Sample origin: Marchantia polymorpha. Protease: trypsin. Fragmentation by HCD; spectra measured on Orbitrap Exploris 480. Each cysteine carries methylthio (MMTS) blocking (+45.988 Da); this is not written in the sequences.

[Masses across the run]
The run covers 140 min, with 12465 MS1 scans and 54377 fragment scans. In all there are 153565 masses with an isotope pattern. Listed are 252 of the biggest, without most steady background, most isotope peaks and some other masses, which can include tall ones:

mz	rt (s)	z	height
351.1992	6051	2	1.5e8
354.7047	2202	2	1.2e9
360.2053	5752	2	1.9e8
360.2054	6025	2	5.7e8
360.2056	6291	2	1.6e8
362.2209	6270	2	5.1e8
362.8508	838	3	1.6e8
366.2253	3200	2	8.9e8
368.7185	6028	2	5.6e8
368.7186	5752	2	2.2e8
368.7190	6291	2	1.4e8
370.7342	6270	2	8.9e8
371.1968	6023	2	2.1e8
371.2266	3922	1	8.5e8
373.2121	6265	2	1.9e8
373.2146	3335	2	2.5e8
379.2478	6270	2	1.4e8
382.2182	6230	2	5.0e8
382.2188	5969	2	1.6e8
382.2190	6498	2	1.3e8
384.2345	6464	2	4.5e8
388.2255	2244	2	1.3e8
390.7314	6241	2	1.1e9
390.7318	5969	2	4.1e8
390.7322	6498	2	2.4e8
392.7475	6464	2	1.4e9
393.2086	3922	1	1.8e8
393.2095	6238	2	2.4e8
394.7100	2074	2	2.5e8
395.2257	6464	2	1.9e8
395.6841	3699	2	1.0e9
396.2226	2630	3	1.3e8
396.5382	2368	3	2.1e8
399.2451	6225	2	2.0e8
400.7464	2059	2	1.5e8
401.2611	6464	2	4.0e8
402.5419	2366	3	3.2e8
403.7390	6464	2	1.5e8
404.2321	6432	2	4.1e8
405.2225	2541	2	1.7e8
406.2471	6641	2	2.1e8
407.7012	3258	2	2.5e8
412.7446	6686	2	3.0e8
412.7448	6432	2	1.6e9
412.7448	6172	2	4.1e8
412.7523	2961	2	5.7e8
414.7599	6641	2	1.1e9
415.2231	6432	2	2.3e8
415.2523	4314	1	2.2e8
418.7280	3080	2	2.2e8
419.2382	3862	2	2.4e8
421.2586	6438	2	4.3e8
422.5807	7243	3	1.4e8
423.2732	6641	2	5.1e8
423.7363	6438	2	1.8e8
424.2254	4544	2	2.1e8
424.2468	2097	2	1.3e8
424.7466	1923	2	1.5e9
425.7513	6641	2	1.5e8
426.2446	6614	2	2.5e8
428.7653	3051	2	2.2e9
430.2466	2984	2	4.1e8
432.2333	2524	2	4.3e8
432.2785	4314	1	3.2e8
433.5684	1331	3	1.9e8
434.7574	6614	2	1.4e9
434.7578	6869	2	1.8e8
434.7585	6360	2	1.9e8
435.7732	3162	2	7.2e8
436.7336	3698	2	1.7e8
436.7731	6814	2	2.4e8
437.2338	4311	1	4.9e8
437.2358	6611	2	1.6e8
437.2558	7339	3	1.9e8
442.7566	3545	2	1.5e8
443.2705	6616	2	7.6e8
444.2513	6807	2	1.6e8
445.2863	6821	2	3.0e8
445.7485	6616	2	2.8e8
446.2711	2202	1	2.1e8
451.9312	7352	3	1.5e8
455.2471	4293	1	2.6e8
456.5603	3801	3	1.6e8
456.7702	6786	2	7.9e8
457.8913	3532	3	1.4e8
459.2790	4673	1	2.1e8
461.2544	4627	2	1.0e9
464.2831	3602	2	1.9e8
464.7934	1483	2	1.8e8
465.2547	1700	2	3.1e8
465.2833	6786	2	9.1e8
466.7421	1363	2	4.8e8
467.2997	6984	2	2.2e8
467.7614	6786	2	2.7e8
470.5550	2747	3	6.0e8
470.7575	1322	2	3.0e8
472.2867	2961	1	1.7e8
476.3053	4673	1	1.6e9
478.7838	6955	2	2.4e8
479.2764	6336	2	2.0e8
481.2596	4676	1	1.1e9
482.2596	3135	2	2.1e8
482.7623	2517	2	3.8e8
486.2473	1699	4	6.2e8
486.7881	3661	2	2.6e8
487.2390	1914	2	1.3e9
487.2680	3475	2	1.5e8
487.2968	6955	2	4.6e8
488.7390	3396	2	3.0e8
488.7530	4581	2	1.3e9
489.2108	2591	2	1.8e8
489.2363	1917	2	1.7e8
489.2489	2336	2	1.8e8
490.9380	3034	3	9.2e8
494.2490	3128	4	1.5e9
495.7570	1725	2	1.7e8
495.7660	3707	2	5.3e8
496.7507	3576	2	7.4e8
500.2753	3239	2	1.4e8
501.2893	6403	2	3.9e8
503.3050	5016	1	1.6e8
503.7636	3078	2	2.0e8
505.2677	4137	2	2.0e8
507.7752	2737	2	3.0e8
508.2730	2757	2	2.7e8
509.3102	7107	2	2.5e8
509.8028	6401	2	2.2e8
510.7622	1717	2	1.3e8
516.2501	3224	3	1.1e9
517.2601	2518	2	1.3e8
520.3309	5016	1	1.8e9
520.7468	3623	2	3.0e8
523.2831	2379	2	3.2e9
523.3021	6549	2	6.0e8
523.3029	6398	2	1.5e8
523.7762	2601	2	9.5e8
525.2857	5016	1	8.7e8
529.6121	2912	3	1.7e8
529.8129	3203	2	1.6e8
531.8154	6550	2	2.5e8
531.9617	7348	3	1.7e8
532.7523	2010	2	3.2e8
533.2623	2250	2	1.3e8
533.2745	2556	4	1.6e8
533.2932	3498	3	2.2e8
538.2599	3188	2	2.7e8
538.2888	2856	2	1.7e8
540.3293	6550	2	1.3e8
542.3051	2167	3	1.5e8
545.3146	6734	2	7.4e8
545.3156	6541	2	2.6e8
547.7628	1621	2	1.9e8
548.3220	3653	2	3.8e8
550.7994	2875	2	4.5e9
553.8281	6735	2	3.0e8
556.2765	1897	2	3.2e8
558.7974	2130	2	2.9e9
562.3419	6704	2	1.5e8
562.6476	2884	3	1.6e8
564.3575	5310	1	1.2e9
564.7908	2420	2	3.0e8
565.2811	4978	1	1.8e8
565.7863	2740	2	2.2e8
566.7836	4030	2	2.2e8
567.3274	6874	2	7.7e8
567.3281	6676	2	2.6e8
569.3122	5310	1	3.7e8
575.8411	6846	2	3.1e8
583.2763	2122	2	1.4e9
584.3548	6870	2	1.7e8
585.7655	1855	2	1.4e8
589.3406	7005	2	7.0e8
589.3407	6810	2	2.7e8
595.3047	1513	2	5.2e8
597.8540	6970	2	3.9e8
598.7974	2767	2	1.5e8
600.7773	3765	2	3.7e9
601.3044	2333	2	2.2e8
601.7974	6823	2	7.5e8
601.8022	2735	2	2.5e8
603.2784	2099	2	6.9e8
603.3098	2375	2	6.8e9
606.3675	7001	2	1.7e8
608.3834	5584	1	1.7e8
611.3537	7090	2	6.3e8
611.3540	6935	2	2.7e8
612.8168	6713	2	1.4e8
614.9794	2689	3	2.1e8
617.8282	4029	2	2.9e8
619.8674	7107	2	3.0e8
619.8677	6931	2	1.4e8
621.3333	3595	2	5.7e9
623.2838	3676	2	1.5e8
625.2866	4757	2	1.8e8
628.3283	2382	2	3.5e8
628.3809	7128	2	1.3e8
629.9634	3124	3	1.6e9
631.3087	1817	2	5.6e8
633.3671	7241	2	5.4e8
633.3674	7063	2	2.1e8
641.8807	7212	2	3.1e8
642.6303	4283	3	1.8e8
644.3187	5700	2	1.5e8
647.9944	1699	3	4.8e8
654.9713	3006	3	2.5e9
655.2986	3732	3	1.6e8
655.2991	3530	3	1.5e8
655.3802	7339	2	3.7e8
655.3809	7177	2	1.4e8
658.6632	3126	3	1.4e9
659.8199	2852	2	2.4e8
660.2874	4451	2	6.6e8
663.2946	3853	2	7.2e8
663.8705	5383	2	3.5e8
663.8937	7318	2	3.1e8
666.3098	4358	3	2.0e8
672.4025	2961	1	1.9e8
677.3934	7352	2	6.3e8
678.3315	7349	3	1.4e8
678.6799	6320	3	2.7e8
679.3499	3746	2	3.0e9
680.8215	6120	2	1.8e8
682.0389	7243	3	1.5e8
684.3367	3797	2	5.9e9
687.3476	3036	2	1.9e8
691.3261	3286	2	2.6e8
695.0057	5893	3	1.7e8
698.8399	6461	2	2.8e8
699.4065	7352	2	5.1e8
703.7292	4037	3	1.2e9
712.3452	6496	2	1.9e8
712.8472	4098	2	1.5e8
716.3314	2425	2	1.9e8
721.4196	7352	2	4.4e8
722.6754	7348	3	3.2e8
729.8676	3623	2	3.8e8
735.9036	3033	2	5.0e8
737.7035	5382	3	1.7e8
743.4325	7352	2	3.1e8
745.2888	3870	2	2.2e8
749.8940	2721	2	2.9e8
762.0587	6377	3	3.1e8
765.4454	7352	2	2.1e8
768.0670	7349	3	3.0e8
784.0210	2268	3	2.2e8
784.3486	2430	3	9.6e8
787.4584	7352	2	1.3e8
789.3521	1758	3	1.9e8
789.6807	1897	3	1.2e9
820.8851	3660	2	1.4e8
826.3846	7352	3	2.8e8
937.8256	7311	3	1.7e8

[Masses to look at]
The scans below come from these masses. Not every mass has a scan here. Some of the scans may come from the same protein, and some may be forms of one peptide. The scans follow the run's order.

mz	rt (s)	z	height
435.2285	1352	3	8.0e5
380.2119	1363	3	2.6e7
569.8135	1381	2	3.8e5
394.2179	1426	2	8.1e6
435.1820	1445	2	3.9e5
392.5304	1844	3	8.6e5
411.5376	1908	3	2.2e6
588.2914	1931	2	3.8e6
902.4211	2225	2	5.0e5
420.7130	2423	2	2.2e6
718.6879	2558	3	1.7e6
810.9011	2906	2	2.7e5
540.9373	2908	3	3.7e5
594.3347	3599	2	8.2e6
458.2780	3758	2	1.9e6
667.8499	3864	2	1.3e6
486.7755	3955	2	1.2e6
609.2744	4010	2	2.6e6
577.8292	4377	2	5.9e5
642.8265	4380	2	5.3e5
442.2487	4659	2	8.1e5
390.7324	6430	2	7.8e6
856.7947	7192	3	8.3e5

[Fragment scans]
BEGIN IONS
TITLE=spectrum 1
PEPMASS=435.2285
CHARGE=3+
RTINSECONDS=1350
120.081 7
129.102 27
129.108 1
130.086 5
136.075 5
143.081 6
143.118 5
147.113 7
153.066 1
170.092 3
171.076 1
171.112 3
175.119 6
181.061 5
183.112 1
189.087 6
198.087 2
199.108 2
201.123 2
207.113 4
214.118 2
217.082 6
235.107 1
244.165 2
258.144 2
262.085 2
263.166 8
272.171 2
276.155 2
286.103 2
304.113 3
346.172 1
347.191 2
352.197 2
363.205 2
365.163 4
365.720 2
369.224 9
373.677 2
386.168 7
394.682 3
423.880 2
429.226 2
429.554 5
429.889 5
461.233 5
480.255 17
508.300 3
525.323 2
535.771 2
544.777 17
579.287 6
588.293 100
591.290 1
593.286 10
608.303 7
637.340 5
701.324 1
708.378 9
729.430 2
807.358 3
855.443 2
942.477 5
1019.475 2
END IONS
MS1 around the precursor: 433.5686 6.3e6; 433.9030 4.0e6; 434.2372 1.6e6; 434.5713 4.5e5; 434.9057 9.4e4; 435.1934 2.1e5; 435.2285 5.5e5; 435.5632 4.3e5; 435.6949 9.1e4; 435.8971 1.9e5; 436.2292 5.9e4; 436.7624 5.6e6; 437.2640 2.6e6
Interpreted peaks:
  588.293 y10²⁺
  544.777 y9²⁺
  480.255 y8²⁺
  369.224 y3
  708.378 y6-NH3
  263.166 y4²⁺
  120.081 immonium F
  217.082 SE internal
  175.119 y1
  189.087 SE-CO internal
  942.477 y8-NH3
  429.889 precursor-NH3³⁺ iso1
  429.554 precursor-NH3³⁺
  637.340 y5-NH3
  207.113 SF-CO internal
  304.113 SES internal
  508.300 y4-NH3
  535.771 y9-H2O²⁺
  855.443 y7-NH3
  286.103 SES-H2O internal
  429.226 precursor-H2O³⁺
  352.197 y3-NH3
  525.323 y4
  272.171 y2
  363.205 y6²⁺
  199.108 b2-NH3
  235.107 SF internal
Best candidate: KSESFAERPPR (prob. 99%)
Source protein: Protein kinase domain-containing protein (AXG93_2675s1090, A0A176VS45)

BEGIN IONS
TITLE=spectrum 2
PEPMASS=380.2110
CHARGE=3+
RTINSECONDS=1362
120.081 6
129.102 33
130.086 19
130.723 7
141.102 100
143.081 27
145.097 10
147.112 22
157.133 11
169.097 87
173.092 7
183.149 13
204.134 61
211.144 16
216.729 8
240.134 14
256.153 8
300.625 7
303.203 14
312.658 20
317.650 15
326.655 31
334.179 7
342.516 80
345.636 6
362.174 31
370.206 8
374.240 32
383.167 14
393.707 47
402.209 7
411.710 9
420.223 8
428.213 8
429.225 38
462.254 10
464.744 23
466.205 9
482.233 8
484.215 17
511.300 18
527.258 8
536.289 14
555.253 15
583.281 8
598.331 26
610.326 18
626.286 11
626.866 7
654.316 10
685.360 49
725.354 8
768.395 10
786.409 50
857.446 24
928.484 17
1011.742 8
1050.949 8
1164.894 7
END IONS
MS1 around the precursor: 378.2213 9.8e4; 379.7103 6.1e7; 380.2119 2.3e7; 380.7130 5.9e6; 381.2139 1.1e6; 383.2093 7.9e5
Interpreted peaks:
  141.102 PA-CO internal
  169.097 PA internal
  342.516 y11³⁺
  204.134 y2
  786.409 y8
  685.360 y7
  393.707 y8²⁺
  429.225 y9²⁺
  129.102 y1-H2O
  374.240 y4
  143.081 AA internal
  598.331 y6
  857.446 y9
  464.744 y10²⁺
  147.112 y1
  130.086 y1-NH3
  511.300 y5
  610.326 b7-H2O
  928.484 y10
  211.144 b2
  383.167 SSHA internal
  240.134 PAA internal
  303.203 y3
  183.149 a2
  768.395 y8-H2O
  145.097 AT-CO internal
  256.153 y5²⁺
  428.213 PAATS internal
  420.223 y9-H2O²⁺
  334.179 y7-H2O²⁺
  173.092 AT internal
Best candidate: LPAATSSHAVGK (prob. 99%)
Source protein: Reticulon-like protein (Mp_6g03260, A0AAF6BN29)

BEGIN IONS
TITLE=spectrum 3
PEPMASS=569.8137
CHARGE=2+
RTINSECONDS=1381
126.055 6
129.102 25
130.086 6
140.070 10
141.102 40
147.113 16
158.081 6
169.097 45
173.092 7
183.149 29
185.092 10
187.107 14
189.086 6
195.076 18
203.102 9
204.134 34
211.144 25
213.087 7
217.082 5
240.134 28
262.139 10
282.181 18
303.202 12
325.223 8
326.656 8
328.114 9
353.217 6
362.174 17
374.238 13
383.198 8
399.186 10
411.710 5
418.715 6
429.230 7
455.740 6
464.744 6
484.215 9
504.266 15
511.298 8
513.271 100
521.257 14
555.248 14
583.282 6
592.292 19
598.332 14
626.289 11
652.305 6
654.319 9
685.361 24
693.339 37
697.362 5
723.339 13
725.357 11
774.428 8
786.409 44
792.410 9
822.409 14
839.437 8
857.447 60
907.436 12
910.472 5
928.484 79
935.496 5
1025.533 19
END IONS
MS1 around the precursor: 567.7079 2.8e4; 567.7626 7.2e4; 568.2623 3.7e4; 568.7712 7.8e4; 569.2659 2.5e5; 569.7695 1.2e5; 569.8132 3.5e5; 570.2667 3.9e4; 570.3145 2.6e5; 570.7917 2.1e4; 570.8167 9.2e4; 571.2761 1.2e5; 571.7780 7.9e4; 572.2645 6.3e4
Same neutral mass as scan 2, in a different charge state and at about the same time. Shared peaks include scan 2's y5, y6, y7, y8, y9, y9²⁺, y10 and y10²⁺.
Interpreted peaks:
  513.271 y11²⁺
  928.484 y10
  857.447 y9
  169.097 PA internal
  786.409 y8
  141.102 PA-CO internal
  204.134 y2
  183.149 a2
  240.134 PAA internal
  211.144 b2
  129.102 y1-H2O
  685.361 y7
  1025.533 y11
  282.181 b3
  147.113 y1
  504.266 y11-H2O²⁺
  187.107 y2-NH3
  598.332 y6
  374.238 y4
  303.202 y3
  511.298 y5
  325.223 a4
  383.198 b8²⁺
  839.437 y9-H2O
  173.092 AT internal
  429.230 y9²⁺
  353.217 b4
  189.086 TS internal
  464.744 y10²⁺
  455.740 y10-H2O²⁺
  418.715 b9²⁺
  130.086 y1-NH3
  935.496 b10
  910.472 y10-H2O
Best candidate: LPAATSSHAVGK (prob. 99%)
Source protein: Reticulon-like protein (Mp_6g03260, A0AAF6BN29)
Probably co-isolated: ETDVTASTADK, charge 2, m/z 569.27; its peaks: y2 262.139, y5 521.257, y6 592.292, y7 693.339, y8 792.410, y9 907.436

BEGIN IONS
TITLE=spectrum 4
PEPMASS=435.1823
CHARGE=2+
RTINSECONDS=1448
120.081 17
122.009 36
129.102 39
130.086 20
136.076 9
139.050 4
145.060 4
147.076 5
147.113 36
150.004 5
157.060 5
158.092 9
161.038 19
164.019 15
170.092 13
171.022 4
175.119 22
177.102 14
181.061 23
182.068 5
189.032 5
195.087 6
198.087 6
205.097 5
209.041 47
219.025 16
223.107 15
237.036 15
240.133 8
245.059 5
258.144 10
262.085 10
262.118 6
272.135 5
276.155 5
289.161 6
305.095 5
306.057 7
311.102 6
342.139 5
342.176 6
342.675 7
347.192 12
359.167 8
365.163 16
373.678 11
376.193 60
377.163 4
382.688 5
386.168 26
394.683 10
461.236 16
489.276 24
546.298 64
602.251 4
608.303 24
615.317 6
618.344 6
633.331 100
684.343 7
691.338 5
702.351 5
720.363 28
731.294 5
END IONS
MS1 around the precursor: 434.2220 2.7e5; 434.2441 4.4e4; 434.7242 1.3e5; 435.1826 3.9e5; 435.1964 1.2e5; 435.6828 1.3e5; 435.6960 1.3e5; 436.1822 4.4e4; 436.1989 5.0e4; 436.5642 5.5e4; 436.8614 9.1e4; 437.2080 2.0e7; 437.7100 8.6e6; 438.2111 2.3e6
Interpreted peaks:
  633.331 y6
  546.298 y5
  376.193 y3
  209.041 a2
  122.009 a1
  720.363 y7
  489.276 y4
  175.119 y1
  219.025 b2-H2O
  237.036 b2
  258.144 SGL internal
  158.092 y1-NH3
  359.167 y3-NH3
  240.133 SGL-H2O internal
  306.057 b3-H2O
  289.161 y2
  615.317 y6-H2O
  702.351 y7-H2O
  272.135 y2-NH3
  145.060 SG internal
Best candidate: CSSGLSNR (prob. 99%)
Source protein: Protein kinase domain-containing protein (AXG93_2675s1090, A0A176VS45)

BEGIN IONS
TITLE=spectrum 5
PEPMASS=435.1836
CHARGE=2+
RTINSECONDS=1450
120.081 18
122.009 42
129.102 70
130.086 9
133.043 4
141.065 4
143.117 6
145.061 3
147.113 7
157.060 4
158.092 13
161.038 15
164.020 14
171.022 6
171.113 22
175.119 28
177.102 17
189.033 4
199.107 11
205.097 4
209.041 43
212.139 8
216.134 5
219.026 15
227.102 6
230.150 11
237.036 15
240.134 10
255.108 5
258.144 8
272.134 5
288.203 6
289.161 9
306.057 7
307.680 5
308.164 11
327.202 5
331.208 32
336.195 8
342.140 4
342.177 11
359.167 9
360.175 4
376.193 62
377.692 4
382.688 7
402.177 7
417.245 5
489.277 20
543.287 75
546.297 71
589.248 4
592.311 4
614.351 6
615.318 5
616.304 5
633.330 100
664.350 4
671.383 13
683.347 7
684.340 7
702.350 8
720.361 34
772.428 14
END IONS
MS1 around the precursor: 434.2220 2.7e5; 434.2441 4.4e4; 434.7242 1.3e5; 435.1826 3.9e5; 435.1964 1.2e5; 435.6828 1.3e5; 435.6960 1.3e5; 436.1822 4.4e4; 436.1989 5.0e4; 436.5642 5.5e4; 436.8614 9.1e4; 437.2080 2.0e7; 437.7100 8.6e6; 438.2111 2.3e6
The same precursor as scan 4 and at about the same time. Shared peaks include scan 4's b2, y1, y2, y3, y4, y5, y6 and y7.
Interpreted peaks:
  633.330 y6
  546.297 y5
  376.193 y3
  209.041 a2
  122.009 a1
  720.361 y7
  175.119 y1
  171.113 GL internal
  489.277 y4
  237.036 b2
  219.026 b2-H2O
  158.092 y1-NH3
  308.164 y6-H2O²⁺
  240.134 SGL-H2O internal
  289.161 y2
  359.167 y3-NH3
  258.144 SGL internal
  702.350 y7-H2O
  306.057 b3-H2O
  143.117 GL-CO internal
  272.134 y2-NH3
  615.318 y6-H2O
  616.304 y6-NH3
  145.061 SG internal
Best candidate: CSSGLSNR (prob. 99%)
Source protein: Protein kinase domain-containing protein (AXG93_2675s1090, A0A176VS45)

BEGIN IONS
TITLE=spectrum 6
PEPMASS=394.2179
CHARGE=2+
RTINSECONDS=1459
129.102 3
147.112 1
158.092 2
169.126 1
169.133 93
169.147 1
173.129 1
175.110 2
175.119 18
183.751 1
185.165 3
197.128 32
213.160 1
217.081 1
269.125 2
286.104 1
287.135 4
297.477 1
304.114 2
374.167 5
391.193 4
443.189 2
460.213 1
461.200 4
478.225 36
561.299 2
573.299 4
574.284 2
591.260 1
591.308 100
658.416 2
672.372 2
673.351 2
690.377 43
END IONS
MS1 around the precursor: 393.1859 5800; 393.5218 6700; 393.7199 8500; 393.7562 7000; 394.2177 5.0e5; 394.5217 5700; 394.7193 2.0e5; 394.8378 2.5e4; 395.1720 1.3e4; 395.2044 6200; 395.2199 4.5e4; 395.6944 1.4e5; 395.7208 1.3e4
Interpreted peaks:
  591.308 y5
  169.133 a2
  690.377 y6
  478.225 y4
  197.128 b2
  175.119 y1
  374.167 y3-NH3
  391.193 y3
  573.299 y5-H2O
  461.200 y4-NH3
  287.135 y2-NH3
  185.165 VI-CO internal
  158.092 y1-NH3
  574.284 y5-NH3
  673.351 y6-NH3
  672.372 y6-H2O
  304.114 SSE internal
  286.104 SSE-H2O internal
  460.213 y4-H2O
  217.081 SE internal
  213.160 VI internal
Best candidate: PVISSER (prob. 99%)
Source protein: Protein kinase domain-containing protein (AXG93_2675s1090, A0A176VS45)

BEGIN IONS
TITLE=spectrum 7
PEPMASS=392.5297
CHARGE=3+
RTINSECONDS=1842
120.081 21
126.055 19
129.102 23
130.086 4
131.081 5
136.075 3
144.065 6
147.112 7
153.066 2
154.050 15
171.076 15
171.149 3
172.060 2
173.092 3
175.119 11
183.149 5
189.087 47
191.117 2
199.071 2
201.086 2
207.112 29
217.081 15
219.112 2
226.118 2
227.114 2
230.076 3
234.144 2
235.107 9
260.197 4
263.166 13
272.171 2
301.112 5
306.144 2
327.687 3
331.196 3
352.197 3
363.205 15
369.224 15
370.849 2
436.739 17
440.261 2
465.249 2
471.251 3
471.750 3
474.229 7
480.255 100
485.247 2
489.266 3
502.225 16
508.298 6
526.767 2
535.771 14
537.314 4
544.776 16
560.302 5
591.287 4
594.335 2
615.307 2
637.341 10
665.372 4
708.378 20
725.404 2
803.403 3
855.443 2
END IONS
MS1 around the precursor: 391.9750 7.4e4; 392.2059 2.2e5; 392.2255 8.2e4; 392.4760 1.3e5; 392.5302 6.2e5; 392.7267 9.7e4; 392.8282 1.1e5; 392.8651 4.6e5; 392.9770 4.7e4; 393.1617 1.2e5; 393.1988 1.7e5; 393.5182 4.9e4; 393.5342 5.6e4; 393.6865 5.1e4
Relative to scan 1, this peptide measures about 128.10 Da lighter. Shared peaks include that scan's y1, y2, y3, y4²⁺, y6²⁺, y8²⁺ and y9²⁺.
Interpreted peaks:
  480.255 y8²⁺
  189.087 a2
  207.112 SF-CO internal
  120.081 immonium F
  708.378 y6-NH3
  436.739 y7²⁺
  544.776 y9²⁺
  217.081 b2
  369.224 y3
  363.205 y6²⁺
  535.771 y9-H2O²⁺
  263.166 y4²⁺
  175.119 y1
  637.341 y5-NH3
  235.107 SF internal
  508.298 y4-NH3
  471.750 y8-H2O²⁺ iso1
  471.251 y8-H2O²⁺
  173.092 AE-CO internal
  352.197 y3-NH3
  327.687 y5²⁺
  306.144 SFA internal
  201.086 AE internal
  191.117 FA-CO internal
  725.404 y6
  199.071 b2-H2O
  272.171 y2
  219.112 FA internal
  855.443 y7-NH3
Best candidate: SESFAERPPR (prob. 99%)
Source protein: Protein kinase domain-containing protein (AXG93_2675s1090, A0A176VS45)
Probably co-isolated: SREEIANDIK, charge 3, m/z 392.21; its peaks: y1 147.112, y2 260.197, y4 489.266, b4 502.225, y5 560.302, b5 615.307

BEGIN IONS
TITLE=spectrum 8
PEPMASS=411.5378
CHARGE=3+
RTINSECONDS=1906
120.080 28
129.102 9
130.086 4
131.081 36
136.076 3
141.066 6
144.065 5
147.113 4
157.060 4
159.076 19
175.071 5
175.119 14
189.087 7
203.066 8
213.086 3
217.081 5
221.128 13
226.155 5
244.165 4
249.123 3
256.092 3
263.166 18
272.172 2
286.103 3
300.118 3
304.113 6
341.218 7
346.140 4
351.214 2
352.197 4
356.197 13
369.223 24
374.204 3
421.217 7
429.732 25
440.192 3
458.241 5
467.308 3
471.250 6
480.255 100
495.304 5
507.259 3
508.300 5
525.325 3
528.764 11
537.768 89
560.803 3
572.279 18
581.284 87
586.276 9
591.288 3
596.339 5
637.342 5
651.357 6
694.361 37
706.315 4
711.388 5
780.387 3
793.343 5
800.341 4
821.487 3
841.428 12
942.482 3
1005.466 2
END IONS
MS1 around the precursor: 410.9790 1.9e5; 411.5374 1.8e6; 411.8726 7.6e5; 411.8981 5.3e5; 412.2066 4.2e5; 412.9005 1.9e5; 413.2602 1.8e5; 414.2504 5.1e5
Interpreted peaks:
  480.255 y8²⁺
  537.768 y9²⁺
  581.284 y10²⁺
  694.361 y6-NH3
  131.081 a2
  120.080 immonium F
  429.732 y7²⁺
  369.223 y3
  159.076 b2
  263.166 y4²⁺
  572.279 y10-H2O²⁺
  175.119 y1
  356.197 y6²⁺
  221.128 TF-CO internal
  841.428 y7-NH3
  528.764 y9-H2O²⁺
  203.066 SD internal
  189.087 DT-CO internal
  421.217 y7-NH3²⁺
  141.066 b2-H2O
  471.250 y8-H2O²⁺
  304.113 SDT internal
  217.081 DT internal
  637.342 y5-NH3
  508.300 y4-NH3
  711.388 y6
  175.071 SD-CO internal
  352.197 y3-NH3
  286.103 SDT-H2O internal
  525.325 y4
  249.123 TF internal
  256.092 b3-H2O
  942.482 y8-NH3
  351.214 y3-H2O
  272.172 y2
Best candidate: ASDTFGERPPR (prob. 99%)
Source protein: Protein kinase domain-containing protein (AXG93_2675s1090, A0A176VS45)

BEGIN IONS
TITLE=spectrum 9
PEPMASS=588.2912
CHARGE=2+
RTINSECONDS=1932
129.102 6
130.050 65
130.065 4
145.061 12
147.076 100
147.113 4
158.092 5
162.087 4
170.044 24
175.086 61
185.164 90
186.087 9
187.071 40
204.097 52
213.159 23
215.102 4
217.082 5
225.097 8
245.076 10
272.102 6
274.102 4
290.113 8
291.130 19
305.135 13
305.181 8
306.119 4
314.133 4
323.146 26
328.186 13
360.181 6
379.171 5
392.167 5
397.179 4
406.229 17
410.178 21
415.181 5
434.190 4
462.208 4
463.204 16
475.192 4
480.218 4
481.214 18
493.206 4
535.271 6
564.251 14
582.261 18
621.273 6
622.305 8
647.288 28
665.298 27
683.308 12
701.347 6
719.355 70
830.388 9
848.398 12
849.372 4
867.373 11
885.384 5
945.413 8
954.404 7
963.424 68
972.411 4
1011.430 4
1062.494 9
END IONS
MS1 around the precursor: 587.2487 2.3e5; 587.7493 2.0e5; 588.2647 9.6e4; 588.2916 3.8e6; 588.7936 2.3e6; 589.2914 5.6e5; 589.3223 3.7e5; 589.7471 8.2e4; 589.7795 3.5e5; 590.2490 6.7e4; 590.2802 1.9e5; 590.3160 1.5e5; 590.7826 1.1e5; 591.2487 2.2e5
Interpreted peaks:
  185.164 a2
  719.355 y7
  963.424 y9
  213.159 b2
  406.229 y4
  328.186 b3
  848.398 y8
  1062.494 y10
  830.388 y8-H2O
  622.305 y6
  945.413 y9-H2O
  305.181 y3
  360.181 y7²⁺
  535.271 y5
  129.102 y1-H2O
  701.347 y7-H2O
  415.181 PSET internal
  314.133 EPS internal
  147.113 y1
Best candidate: LVDEPSETGTK (prob. 99%)
Source protein: Uncharacterized protein (Mp_3g01730, A0AAF6AWE8)

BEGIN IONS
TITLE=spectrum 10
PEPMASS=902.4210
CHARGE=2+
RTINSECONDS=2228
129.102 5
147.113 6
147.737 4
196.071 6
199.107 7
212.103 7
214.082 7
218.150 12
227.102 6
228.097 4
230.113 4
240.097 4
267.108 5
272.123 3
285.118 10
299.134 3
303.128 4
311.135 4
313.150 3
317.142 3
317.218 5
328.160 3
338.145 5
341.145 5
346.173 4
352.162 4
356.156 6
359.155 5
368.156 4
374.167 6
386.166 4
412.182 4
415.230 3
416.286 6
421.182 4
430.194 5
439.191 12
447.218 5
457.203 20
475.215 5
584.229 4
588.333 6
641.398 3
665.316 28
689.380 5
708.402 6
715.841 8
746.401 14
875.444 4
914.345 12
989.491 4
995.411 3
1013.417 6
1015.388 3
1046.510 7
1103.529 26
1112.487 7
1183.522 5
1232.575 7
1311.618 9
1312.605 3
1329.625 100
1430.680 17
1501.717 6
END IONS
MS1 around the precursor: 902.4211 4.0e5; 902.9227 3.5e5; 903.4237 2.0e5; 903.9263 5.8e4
Interpreted peaks:
  1329.625 y14
  665.316 y14²⁺
  1103.529 y12
  457.203 b6-H2O
  1430.680 y15
  746.401 y8
  218.150 y2
  285.118 b4-H2O
  1311.618 y14-H2O
  715.841 y15²⁺
  199.107 TP internal
  212.103 SAA-H2O internal
  1232.575 y13
  1046.510 y11
  214.082 b3-H2O
  227.102 PE internal
  588.333 y6
  1501.717 y16
  374.167 b5
  416.286 y4
  356.156 b5-H2O
  147.113 y1
  475.215 b6
  341.145 PEGG internal
  129.102 y1-H2O
  689.380 y7
  317.218 y3
  447.218 a6
  303.128 b4
  989.491 y10
  346.173 a5
  230.113 SAA internal
  875.444 y9
  584.229 PEGGNE internal
  272.123 GDV internal
  317.142 SSAA internal
  1312.605 y14-NH3
Best candidate: GSSAATPEGGNEGTGDVVAK (prob. 99%)
Source protein: B30.2/SPRY domain-containing protein (AXG93_48s1020, A0A176VX76)

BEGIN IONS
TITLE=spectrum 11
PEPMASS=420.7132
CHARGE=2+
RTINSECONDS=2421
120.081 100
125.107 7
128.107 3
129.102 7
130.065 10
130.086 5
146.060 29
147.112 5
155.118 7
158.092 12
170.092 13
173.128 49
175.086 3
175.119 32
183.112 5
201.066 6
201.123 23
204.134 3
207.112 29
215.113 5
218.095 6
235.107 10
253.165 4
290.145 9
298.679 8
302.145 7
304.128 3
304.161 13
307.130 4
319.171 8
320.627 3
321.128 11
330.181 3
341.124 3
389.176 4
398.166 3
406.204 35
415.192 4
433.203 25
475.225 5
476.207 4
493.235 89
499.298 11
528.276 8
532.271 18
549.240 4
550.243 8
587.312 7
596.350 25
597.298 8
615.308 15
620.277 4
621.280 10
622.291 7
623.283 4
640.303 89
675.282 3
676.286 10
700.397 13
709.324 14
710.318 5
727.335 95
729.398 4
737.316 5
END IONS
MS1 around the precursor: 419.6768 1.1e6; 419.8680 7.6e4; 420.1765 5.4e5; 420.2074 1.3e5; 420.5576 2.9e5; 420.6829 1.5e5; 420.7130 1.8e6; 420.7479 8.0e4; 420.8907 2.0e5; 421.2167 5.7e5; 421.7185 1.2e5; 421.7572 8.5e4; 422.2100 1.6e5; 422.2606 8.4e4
Interpreted peaks:
  120.081 immonium F
  727.335 y7
  493.235 y5
  640.303 y6
  173.128 a2
  406.204 y4
  175.119 y1
  207.112 SF-CO internal
  201.123 b2
  709.324 y7-H2O
  158.092 y1-NH3
  235.107 SF internal
  319.171 y3
  622.291 y6-H2O
  302.145 y3-NH3
  183.112 b2-H2O
  475.225 y5-H2O
  215.113 y2-NH3
  476.207 y5-NH3
  623.283 y6-NH3
  389.176 y4-NH3
  330.181 b3-H2O
Best candidate: LSFSSSGR (prob. 99%)
Source protein: Protein kinase domain-containing protein (AXG93_2675s1090, A0A176VS45)
Probably co-isolated: LREESLVEER, charge 3, m/z 420.56; its peaks: y2 304.161, y3 433.203, b4 528.276, y4 532.271, b5 615.308

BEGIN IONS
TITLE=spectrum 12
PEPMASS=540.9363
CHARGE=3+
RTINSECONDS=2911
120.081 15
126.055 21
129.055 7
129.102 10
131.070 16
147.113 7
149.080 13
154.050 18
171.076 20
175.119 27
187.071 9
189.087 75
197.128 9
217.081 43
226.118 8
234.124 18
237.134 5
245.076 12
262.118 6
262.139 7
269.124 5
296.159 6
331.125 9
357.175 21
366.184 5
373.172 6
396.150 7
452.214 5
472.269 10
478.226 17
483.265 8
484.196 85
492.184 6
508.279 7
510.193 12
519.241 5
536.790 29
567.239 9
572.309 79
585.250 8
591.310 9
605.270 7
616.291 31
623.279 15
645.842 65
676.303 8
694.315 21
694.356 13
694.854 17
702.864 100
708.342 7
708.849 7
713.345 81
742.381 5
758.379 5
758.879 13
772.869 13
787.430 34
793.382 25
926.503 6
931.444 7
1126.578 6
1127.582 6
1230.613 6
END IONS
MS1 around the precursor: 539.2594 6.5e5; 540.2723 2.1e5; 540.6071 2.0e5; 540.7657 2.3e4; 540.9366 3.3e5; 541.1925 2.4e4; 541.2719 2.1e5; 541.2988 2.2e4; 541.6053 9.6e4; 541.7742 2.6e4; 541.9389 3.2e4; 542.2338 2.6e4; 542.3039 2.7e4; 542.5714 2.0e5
Against scan 6, the neutral mass is about 833.37 Da heavier. Recurring here: that scan's y1, y4 and y5.
Interpreted peaks:
  702.864 y12²⁺
  572.309 y10²⁺
  189.087 a2
  645.842 y11²⁺
  217.081 b2
  787.430 y7
  536.790 y9²⁺
  175.119 y1
  234.124 NF-CO internal
  478.226 y4
  694.854 y12-NH3²⁺ iso1
  120.081 immonium F
  694.356 y12-NH3²⁺
  758.879 y13-NH3²⁺
  472.269 y8²⁺
  331.125 b3
  591.310 y5
  197.128 PV internal
  262.118 NF internal
  296.159 y5²⁺
  1230.613 b11
  926.503 y8-NH3
  1127.582 y10-NH3 iso1
  1126.578 y10-NH3
  758.379 y13-H2O²⁺
Best candidate: SENFAERPVISSER (prob. 99%)
Source protein: Protein kinase domain-containing protein (AXG93_2675s1090, A0A176VS45)

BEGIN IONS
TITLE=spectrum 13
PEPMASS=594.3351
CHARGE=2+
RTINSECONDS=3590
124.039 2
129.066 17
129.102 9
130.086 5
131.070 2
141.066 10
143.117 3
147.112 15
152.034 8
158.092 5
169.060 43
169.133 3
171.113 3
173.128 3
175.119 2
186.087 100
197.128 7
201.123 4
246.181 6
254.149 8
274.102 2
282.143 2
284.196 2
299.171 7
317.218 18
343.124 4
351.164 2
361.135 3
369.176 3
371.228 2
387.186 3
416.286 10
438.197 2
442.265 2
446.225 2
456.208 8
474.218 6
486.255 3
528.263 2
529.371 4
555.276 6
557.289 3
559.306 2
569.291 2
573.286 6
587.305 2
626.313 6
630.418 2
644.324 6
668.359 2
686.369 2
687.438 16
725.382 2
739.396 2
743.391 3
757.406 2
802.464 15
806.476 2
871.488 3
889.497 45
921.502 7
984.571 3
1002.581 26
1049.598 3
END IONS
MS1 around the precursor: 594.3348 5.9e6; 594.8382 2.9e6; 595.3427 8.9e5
Interpreted peaks:
  186.087 b2
  889.497 y9
  169.060 b2-NH3
  1002.581 y10
  317.218 y3
  687.438 y7
  802.464 y8
  147.112 y1
  416.286 y4
  129.102 y1-H2O
  299.171 b3
  246.181 y2
  158.092 a2
  130.086 y1-NH3
  201.123 LS internal
  529.371 y5
  369.176 b4-NH3
  143.117 VA-CO internal
  387.186 DGTL internal
  361.135 SDGT internal
  871.488 y9-H2O
  984.571 y10-H2O
  173.128 LS-CO internal
  171.113 VA internal
  371.228 GTLV internal
  274.102 DGT internal
  630.418 y6
  284.196 LVA internal
  282.143 b3-NH3
Best candidate: GQLSDGTLVAVK (prob. 99%)
Source protein: Protein kinase domain-containing protein (AXG93_2675s1090, A0A176VS45)

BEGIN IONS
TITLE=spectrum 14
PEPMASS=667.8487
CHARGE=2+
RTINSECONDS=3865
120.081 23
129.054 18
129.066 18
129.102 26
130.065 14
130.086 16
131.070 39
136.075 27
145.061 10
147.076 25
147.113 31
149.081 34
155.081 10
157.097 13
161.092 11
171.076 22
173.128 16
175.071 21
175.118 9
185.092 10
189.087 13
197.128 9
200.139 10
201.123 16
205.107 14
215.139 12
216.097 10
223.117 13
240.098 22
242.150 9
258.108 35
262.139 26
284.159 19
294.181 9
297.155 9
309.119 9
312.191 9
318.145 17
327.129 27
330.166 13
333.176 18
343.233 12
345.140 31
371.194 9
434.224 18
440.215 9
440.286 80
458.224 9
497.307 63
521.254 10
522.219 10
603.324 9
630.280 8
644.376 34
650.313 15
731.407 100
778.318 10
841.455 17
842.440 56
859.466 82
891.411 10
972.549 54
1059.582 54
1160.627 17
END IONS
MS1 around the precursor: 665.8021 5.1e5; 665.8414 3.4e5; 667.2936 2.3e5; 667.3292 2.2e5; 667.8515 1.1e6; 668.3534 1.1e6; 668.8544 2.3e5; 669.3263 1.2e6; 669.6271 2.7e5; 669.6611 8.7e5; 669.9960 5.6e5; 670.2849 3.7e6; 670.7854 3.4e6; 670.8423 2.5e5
Interpreted peaks:
  731.407 y7
  859.466 y8
  440.286 y4
  497.307 y5
  842.440 y8-NH3
  972.549 y9
  1059.582 y10
  258.108 b3-H2O
  644.376 y6
  147.113 y1
  345.140 b4-H2O
  129.102 y1-H2O
  147.076 a2
  120.081 immonium F
  171.076 ST-H2O internal
  175.071 b2
  1160.627 y11
  841.455 y8-H2O
  130.086 y1-NH3
  173.128 SL-CO internal
  201.123 SL internal
  189.087 ST internal
  343.233 y3
  161.092 ST-CO internal
  216.097 QS internal
  155.081 GP internal
  458.224 b5-H2O
  197.128 PV internal
  294.181 PPV internal
  242.150 LQ internal
Best candidate: SSTSLQSFGPPVK (prob. 99%)
Source protein: Protein kinase domain-containing protein (AXG93_2675s1090, A0A176VS45)

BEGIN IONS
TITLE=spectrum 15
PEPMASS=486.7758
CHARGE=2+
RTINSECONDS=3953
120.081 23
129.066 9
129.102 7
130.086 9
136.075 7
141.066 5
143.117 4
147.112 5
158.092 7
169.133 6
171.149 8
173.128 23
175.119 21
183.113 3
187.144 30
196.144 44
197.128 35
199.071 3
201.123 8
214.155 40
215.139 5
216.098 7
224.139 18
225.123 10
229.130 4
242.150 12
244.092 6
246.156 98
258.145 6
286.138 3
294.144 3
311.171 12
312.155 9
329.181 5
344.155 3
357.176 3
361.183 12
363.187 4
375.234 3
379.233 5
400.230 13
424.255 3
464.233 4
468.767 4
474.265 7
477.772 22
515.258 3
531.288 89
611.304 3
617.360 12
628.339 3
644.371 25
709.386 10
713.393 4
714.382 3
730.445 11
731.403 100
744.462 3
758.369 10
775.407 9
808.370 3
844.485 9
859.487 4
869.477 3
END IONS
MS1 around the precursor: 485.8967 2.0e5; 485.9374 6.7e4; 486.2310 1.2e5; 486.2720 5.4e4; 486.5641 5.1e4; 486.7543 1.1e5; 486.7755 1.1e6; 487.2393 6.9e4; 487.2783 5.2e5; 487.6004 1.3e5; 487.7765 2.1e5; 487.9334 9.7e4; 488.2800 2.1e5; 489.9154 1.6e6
Interpreted peaks:
  731.403 y7
  246.156 y2
  531.288 y5
  214.155 a2
  644.371 y6
  173.128 LS-CO internal
  477.772 precursor-H2O²⁺
  175.119 y1
  224.139 b2-H2O
  311.171 b3-H2O
  361.183 y3
  242.150 b2
  225.123 b2-NH3
  709.386 b7-H2O
  844.485 y8
  312.155 b3-NH3
  201.123 LS internal
  158.092 y1-NH3
  474.265 y4
  258.145 SLG internal
  329.181 b3
  229.130 y2-NH3
  713.393 y7-H2O
  714.382 y7-NH3
  286.138 GLD internal
  424.255 b4-H2O
  183.113 LS-H2O internal
  344.155 y3-NH3
  357.176 GLDA internal
Best candidate: QLSLGLDAR (prob. 99%)
Source protein: Protein kinase domain-containing protein (AXG93_2675s1090, A0A176VS45)
Probably co-isolated: VVFLDPQR, charge 2, m/z 487.28; its peaks: y3 400.230, y4 515.258, y5 628.339, y6 775.407

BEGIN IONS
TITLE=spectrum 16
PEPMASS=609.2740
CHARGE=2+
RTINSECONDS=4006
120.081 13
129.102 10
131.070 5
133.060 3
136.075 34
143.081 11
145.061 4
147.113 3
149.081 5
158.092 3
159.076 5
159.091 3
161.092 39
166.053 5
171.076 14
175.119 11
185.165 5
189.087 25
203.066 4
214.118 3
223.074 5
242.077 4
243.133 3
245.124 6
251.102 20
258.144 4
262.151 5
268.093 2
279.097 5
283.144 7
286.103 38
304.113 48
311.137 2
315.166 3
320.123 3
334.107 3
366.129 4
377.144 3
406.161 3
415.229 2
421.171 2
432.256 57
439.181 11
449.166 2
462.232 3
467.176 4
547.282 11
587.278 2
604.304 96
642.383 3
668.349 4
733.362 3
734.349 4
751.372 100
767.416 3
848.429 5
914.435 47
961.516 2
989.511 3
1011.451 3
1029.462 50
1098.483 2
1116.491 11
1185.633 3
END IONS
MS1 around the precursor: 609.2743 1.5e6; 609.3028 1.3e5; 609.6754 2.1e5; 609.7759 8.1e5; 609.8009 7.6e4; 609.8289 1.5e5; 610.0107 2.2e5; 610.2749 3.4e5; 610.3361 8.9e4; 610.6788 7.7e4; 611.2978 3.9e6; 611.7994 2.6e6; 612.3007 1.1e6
Interpreted peaks:
  751.372 y7
  604.304 y6
  432.256 y4
  1029.462 y9
  304.113 b3
  914.435 y8
  161.092 a2
  286.103 b3-H2O
  136.075 immonium Y
  189.087 b2
  251.102 DY-CO internal
  171.076 b2-H2O
  120.081 immonium F
  175.119 y1
  547.282 y5
  439.181 a4
  1116.491 y10
  283.144 YF-CO internal
  245.124 y2-NH3
  279.097 DY internal
  262.151 y2
  203.066 SD internal
  366.129 SDY internal
  734.349 y7-NH3
  467.176 b4
  258.144 GLS internal
  158.092 y1-NH3
  1011.451 y9-H2O
  320.123 FGD internal
  377.144 FGDG internal
  733.362 y7-H2O
  587.278 y6-NH3
  1098.483 y10-H2O
  311.137 YF internal
  449.166 b4-H2O
  415.229 y4-NH3
Best candidate: TSDYFGDGLSR (prob. 99%)
Source protein: Protein kinase domain-containing protein (AXG93_2675s1090, A0A176VS45)

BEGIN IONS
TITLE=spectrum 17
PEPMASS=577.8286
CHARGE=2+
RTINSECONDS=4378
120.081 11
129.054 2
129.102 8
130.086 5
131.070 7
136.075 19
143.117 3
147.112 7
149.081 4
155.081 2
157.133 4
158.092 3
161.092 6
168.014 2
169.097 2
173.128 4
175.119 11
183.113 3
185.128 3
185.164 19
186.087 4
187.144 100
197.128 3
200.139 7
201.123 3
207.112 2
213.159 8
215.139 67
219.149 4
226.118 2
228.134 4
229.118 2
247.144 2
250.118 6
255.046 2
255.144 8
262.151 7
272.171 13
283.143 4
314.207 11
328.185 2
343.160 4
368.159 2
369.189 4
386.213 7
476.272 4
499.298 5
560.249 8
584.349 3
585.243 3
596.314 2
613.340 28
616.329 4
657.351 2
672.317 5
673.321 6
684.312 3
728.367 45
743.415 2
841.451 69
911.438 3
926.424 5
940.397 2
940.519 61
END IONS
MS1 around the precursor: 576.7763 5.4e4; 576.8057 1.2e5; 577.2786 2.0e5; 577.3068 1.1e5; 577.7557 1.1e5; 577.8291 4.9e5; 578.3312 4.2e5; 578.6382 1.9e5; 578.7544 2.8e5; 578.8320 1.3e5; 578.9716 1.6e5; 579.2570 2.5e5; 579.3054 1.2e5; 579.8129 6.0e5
Interpreted peaks:
  187.144 a2
  841.451 y7
  215.139 b2
  940.519 y8
  728.367 y6
  613.340 y5
  185.164 LV-CO internal
  272.171 y2
  314.207 b3
  175.119 y1
  255.144 y2-NH3
  213.159 LV internal
  200.139 NL-CO internal
  386.213 y3
  499.298 y4
  369.189 y3-NH3
  228.134 NL internal
  343.160 LDN internal
  201.123 LD-CO internal
  158.092 y1-NH3
  197.128 b2-H2O
  229.118 LD internal
  328.185 VLD internal
  596.314 y5-NH3
Best candidate: TLVLDNLNPR (prob. 99%)
Source protein: Protein kinase domain-containing protein (AXG93_2675s1090, A0A176VS45)

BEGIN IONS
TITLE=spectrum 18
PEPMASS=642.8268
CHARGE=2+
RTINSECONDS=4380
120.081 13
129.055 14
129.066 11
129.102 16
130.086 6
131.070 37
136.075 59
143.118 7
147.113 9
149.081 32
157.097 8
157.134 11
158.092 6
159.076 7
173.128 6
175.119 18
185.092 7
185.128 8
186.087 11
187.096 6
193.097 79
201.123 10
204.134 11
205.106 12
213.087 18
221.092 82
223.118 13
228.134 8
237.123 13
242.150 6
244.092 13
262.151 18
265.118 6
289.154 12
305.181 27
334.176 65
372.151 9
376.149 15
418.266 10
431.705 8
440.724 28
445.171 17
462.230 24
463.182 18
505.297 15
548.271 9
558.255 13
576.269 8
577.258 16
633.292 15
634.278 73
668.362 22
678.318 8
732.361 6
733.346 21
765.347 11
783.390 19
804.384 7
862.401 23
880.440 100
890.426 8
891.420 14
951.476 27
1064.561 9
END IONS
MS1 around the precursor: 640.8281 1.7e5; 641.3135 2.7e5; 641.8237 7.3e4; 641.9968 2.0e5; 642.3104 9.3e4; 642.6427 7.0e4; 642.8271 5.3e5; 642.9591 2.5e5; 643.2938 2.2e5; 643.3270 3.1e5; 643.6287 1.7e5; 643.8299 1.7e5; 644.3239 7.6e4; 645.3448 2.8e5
Interpreted peaks:
  880.440 y8
  221.092 b2
  193.097 a2
  334.176 b3
  136.075 immonium Y
  440.724 y8²⁺
  951.476 y9
  305.181 y3
  668.362 y6
  783.390 y7
  213.087 PD internal
  463.182 PDYS internal
  129.102 y1-H2O
  505.297 y5
  376.149 PDY internal
  204.134 y2
  157.134 LA-CO internal
  201.123 SI internal
  418.266 y4
  1064.561 y10
  147.113 y1
  185.128 LA internal
  576.269 PDYSI internal
  159.076 TG internal
  185.092 PD-CO internal
  130.086 y1-NH3
  173.128 SI-CO internal
Best candidate: GYLAPDYSITGK (prob. 99%)
Source protein: Protein kinase domain-containing protein (AXG93_2675s1090, A0A176VS45)

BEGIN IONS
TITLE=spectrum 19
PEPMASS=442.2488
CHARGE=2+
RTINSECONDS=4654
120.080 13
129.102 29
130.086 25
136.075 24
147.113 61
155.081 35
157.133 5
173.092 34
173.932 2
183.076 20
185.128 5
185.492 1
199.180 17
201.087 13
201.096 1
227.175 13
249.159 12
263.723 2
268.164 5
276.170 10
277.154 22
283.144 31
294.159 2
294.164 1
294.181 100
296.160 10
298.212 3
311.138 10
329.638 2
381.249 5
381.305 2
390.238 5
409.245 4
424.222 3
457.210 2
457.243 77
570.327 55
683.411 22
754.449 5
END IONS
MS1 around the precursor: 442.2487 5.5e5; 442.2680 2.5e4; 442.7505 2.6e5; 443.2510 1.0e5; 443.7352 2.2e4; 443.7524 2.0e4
Interpreted peaks:
  294.181 y2
  457.243 y3
  147.113 y1
  570.327 y4
  173.092 a2
  283.144 YF-CO internal
  129.102 y1-H2O
  130.086 y1-NH3
  136.075 immonium Y
  683.411 y5
  277.154 y2-NH3
  183.076 b2-H2O
  199.180 LL-CO internal
  201.087 b2
  227.175 LL internal
  120.080 immonium F
  296.160 b3-H2O
  276.170 y2-H2O
  311.138 YF internal
  390.238 LLY internal
  157.133 AL-CO internal
  754.449 y6
  185.128 AL internal
  409.245 b4-H2O
  424.222 LYF internal
  298.212 ALL internal
Best candidate: EALLYFK (prob. 99%)
Source protein: Protein kinase domain-containing protein (AXG93_2675s1090, A0A176VS45)

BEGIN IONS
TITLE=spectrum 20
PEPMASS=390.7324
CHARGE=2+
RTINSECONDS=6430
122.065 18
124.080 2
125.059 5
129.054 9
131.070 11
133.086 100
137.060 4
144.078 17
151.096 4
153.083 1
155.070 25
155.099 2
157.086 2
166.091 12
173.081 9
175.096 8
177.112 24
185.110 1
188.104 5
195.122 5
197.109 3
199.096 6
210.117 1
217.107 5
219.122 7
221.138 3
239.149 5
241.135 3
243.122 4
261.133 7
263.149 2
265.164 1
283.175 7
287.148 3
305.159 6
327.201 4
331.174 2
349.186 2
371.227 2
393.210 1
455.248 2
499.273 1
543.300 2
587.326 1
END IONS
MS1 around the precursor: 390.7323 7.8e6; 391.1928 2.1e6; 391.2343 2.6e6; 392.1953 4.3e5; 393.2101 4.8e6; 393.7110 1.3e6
Interpreted peaks: no ion series assigned
Best candidate: not identified

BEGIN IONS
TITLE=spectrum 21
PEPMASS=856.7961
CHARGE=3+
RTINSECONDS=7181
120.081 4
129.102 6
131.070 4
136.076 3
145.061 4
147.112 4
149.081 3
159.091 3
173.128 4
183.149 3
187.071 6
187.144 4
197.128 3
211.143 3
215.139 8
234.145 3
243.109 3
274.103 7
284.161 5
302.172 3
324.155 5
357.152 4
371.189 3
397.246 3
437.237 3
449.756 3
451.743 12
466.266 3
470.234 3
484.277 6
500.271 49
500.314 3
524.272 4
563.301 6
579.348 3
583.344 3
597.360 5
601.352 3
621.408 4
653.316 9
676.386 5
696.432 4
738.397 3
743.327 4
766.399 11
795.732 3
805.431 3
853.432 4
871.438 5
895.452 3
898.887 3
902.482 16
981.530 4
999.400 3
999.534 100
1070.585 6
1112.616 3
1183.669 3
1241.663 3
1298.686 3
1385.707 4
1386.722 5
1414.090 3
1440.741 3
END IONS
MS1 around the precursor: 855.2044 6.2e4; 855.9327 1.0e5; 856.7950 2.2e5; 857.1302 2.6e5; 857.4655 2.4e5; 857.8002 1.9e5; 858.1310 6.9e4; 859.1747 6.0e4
Interpreted peaks:
  999.534 y9
  500.271 y9²⁺
  902.482 y8
  451.743 y8²⁺
  653.316 PPELSE internal
  215.139 b2
  274.103 SGE internal
  1070.585 b10
  187.071 GE internal
  484.277 b5-H2O
  563.301 y5
  129.102 y1-H2O
  597.360 b6-H2O
  284.161 b3-H2O
  1386.722 y13 iso1
  324.155 PPE internal
  676.386 y6
  145.061 SG internal
  981.530 y9-H2O
  147.112 y1
  357.152 NNQ internal
  187.144 a2
  524.272 PPELS internal
  1385.707 y13
  696.432 b7-H2O
  302.172 b3
  197.128 b2-H2O
  1112.616 y10
  234.145 y2
  183.149 IP-CO internal
  437.237 EIPP internal
  1183.669 b11
  397.246 b4-H2O
  243.109 NQ internal
  805.431 y7
  1241.663 y11
  1298.686 y12
  470.234 NNQL internal
  211.143 IP internal
Best candidate: LTSLSLVNNQLSGEIPPELSELSK (prob. 99%)
Source protein: Protein kinase domain-containing protein (AXG93_2675s1090, A0A176VS45)

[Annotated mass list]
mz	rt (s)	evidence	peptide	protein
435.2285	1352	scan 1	KSESFAERPPR	Protein kinase domain-containing protein (A0A176VS45)
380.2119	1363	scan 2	LPAATSSHAVGK	Reticulon-like protein (A0AAF6BN29)
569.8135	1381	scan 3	LPAATSSHAVGK	Reticulon-like protein (A0AAF6BN29)
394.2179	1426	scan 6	PVISSER	Protein kinase domain-containing protein (A0A176VS45)
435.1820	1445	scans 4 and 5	CSSGLSNR	Protein kinase domain-containing protein (A0A176VS45)
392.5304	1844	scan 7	SESFAERPPR	Protein kinase domain-containing protein (A0A176VS45)
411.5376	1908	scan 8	ASDTFGERPPR	Protein kinase domain-containing protein (A0A176VS45)
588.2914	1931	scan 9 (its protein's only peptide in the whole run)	LVDEPSETGTK	Uncharacterized protein (A0AAF6AWE8) (rests on one peptide)
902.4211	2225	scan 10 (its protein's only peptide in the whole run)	GSSAATPEGGNEGTGDVVAK	B30.2/SPRY domain-containing protein (A0A176VX76) (rests on one peptide)
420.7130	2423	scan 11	LSFSSSGR	Protein kinase domain-containing protein (A0A176VS45)
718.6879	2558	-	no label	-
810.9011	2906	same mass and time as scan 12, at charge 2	SENFAERPVISSER	Protein kinase domain-containing protein (A0A176VS45)
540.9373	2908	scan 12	SENFAERPVISSER	Protein kinase domain-containing protein (A0A176VS45)
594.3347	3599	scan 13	GQLSDGTLVAVK	Protein kinase domain-containing protein (A0A176VS45)
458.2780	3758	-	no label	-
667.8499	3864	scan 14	SSTSLQSFGPPVK	Protein kinase domain-containing protein (A0A176VS45)
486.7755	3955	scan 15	QLSLGLDAR	Protein kinase domain-containing protein (A0A176VS45)
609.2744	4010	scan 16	TSDYFGDGLSR	Protein kinase domain-containing protein (A0A176VS45)
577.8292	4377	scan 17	TLVLDNLNPR	Protein kinase domain-containing protein (A0A176VS45)
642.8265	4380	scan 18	GYLAPDYSITGK	Protein kinase domain-containing protein (A0A176VS45)
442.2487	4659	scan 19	EALLYFK	Protein kinase domain-containing protein (A0A176VS45)
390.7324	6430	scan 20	no label	-
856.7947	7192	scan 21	LTSLSLVNNQLSGEIPPELSELSK	Protein kinase domain-containing protein (A0A176VS45)

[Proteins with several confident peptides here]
- Scans 1, 4, 5, 6, 7, 8, 11, 12, 13, 14, 15, 16, 17, 18, 19 and 21: 15 peptides of Protein kinase domain-containing protein (AXG93_2675s1090, A0A176VS45). These scans cover residues 116-122, 151-158, 209-232, 703-715, 746-757, 900-911, 1142-1155, 1174-1206, 1215-1223, 1231-1238 and 1251-1260 of its 1260 residues.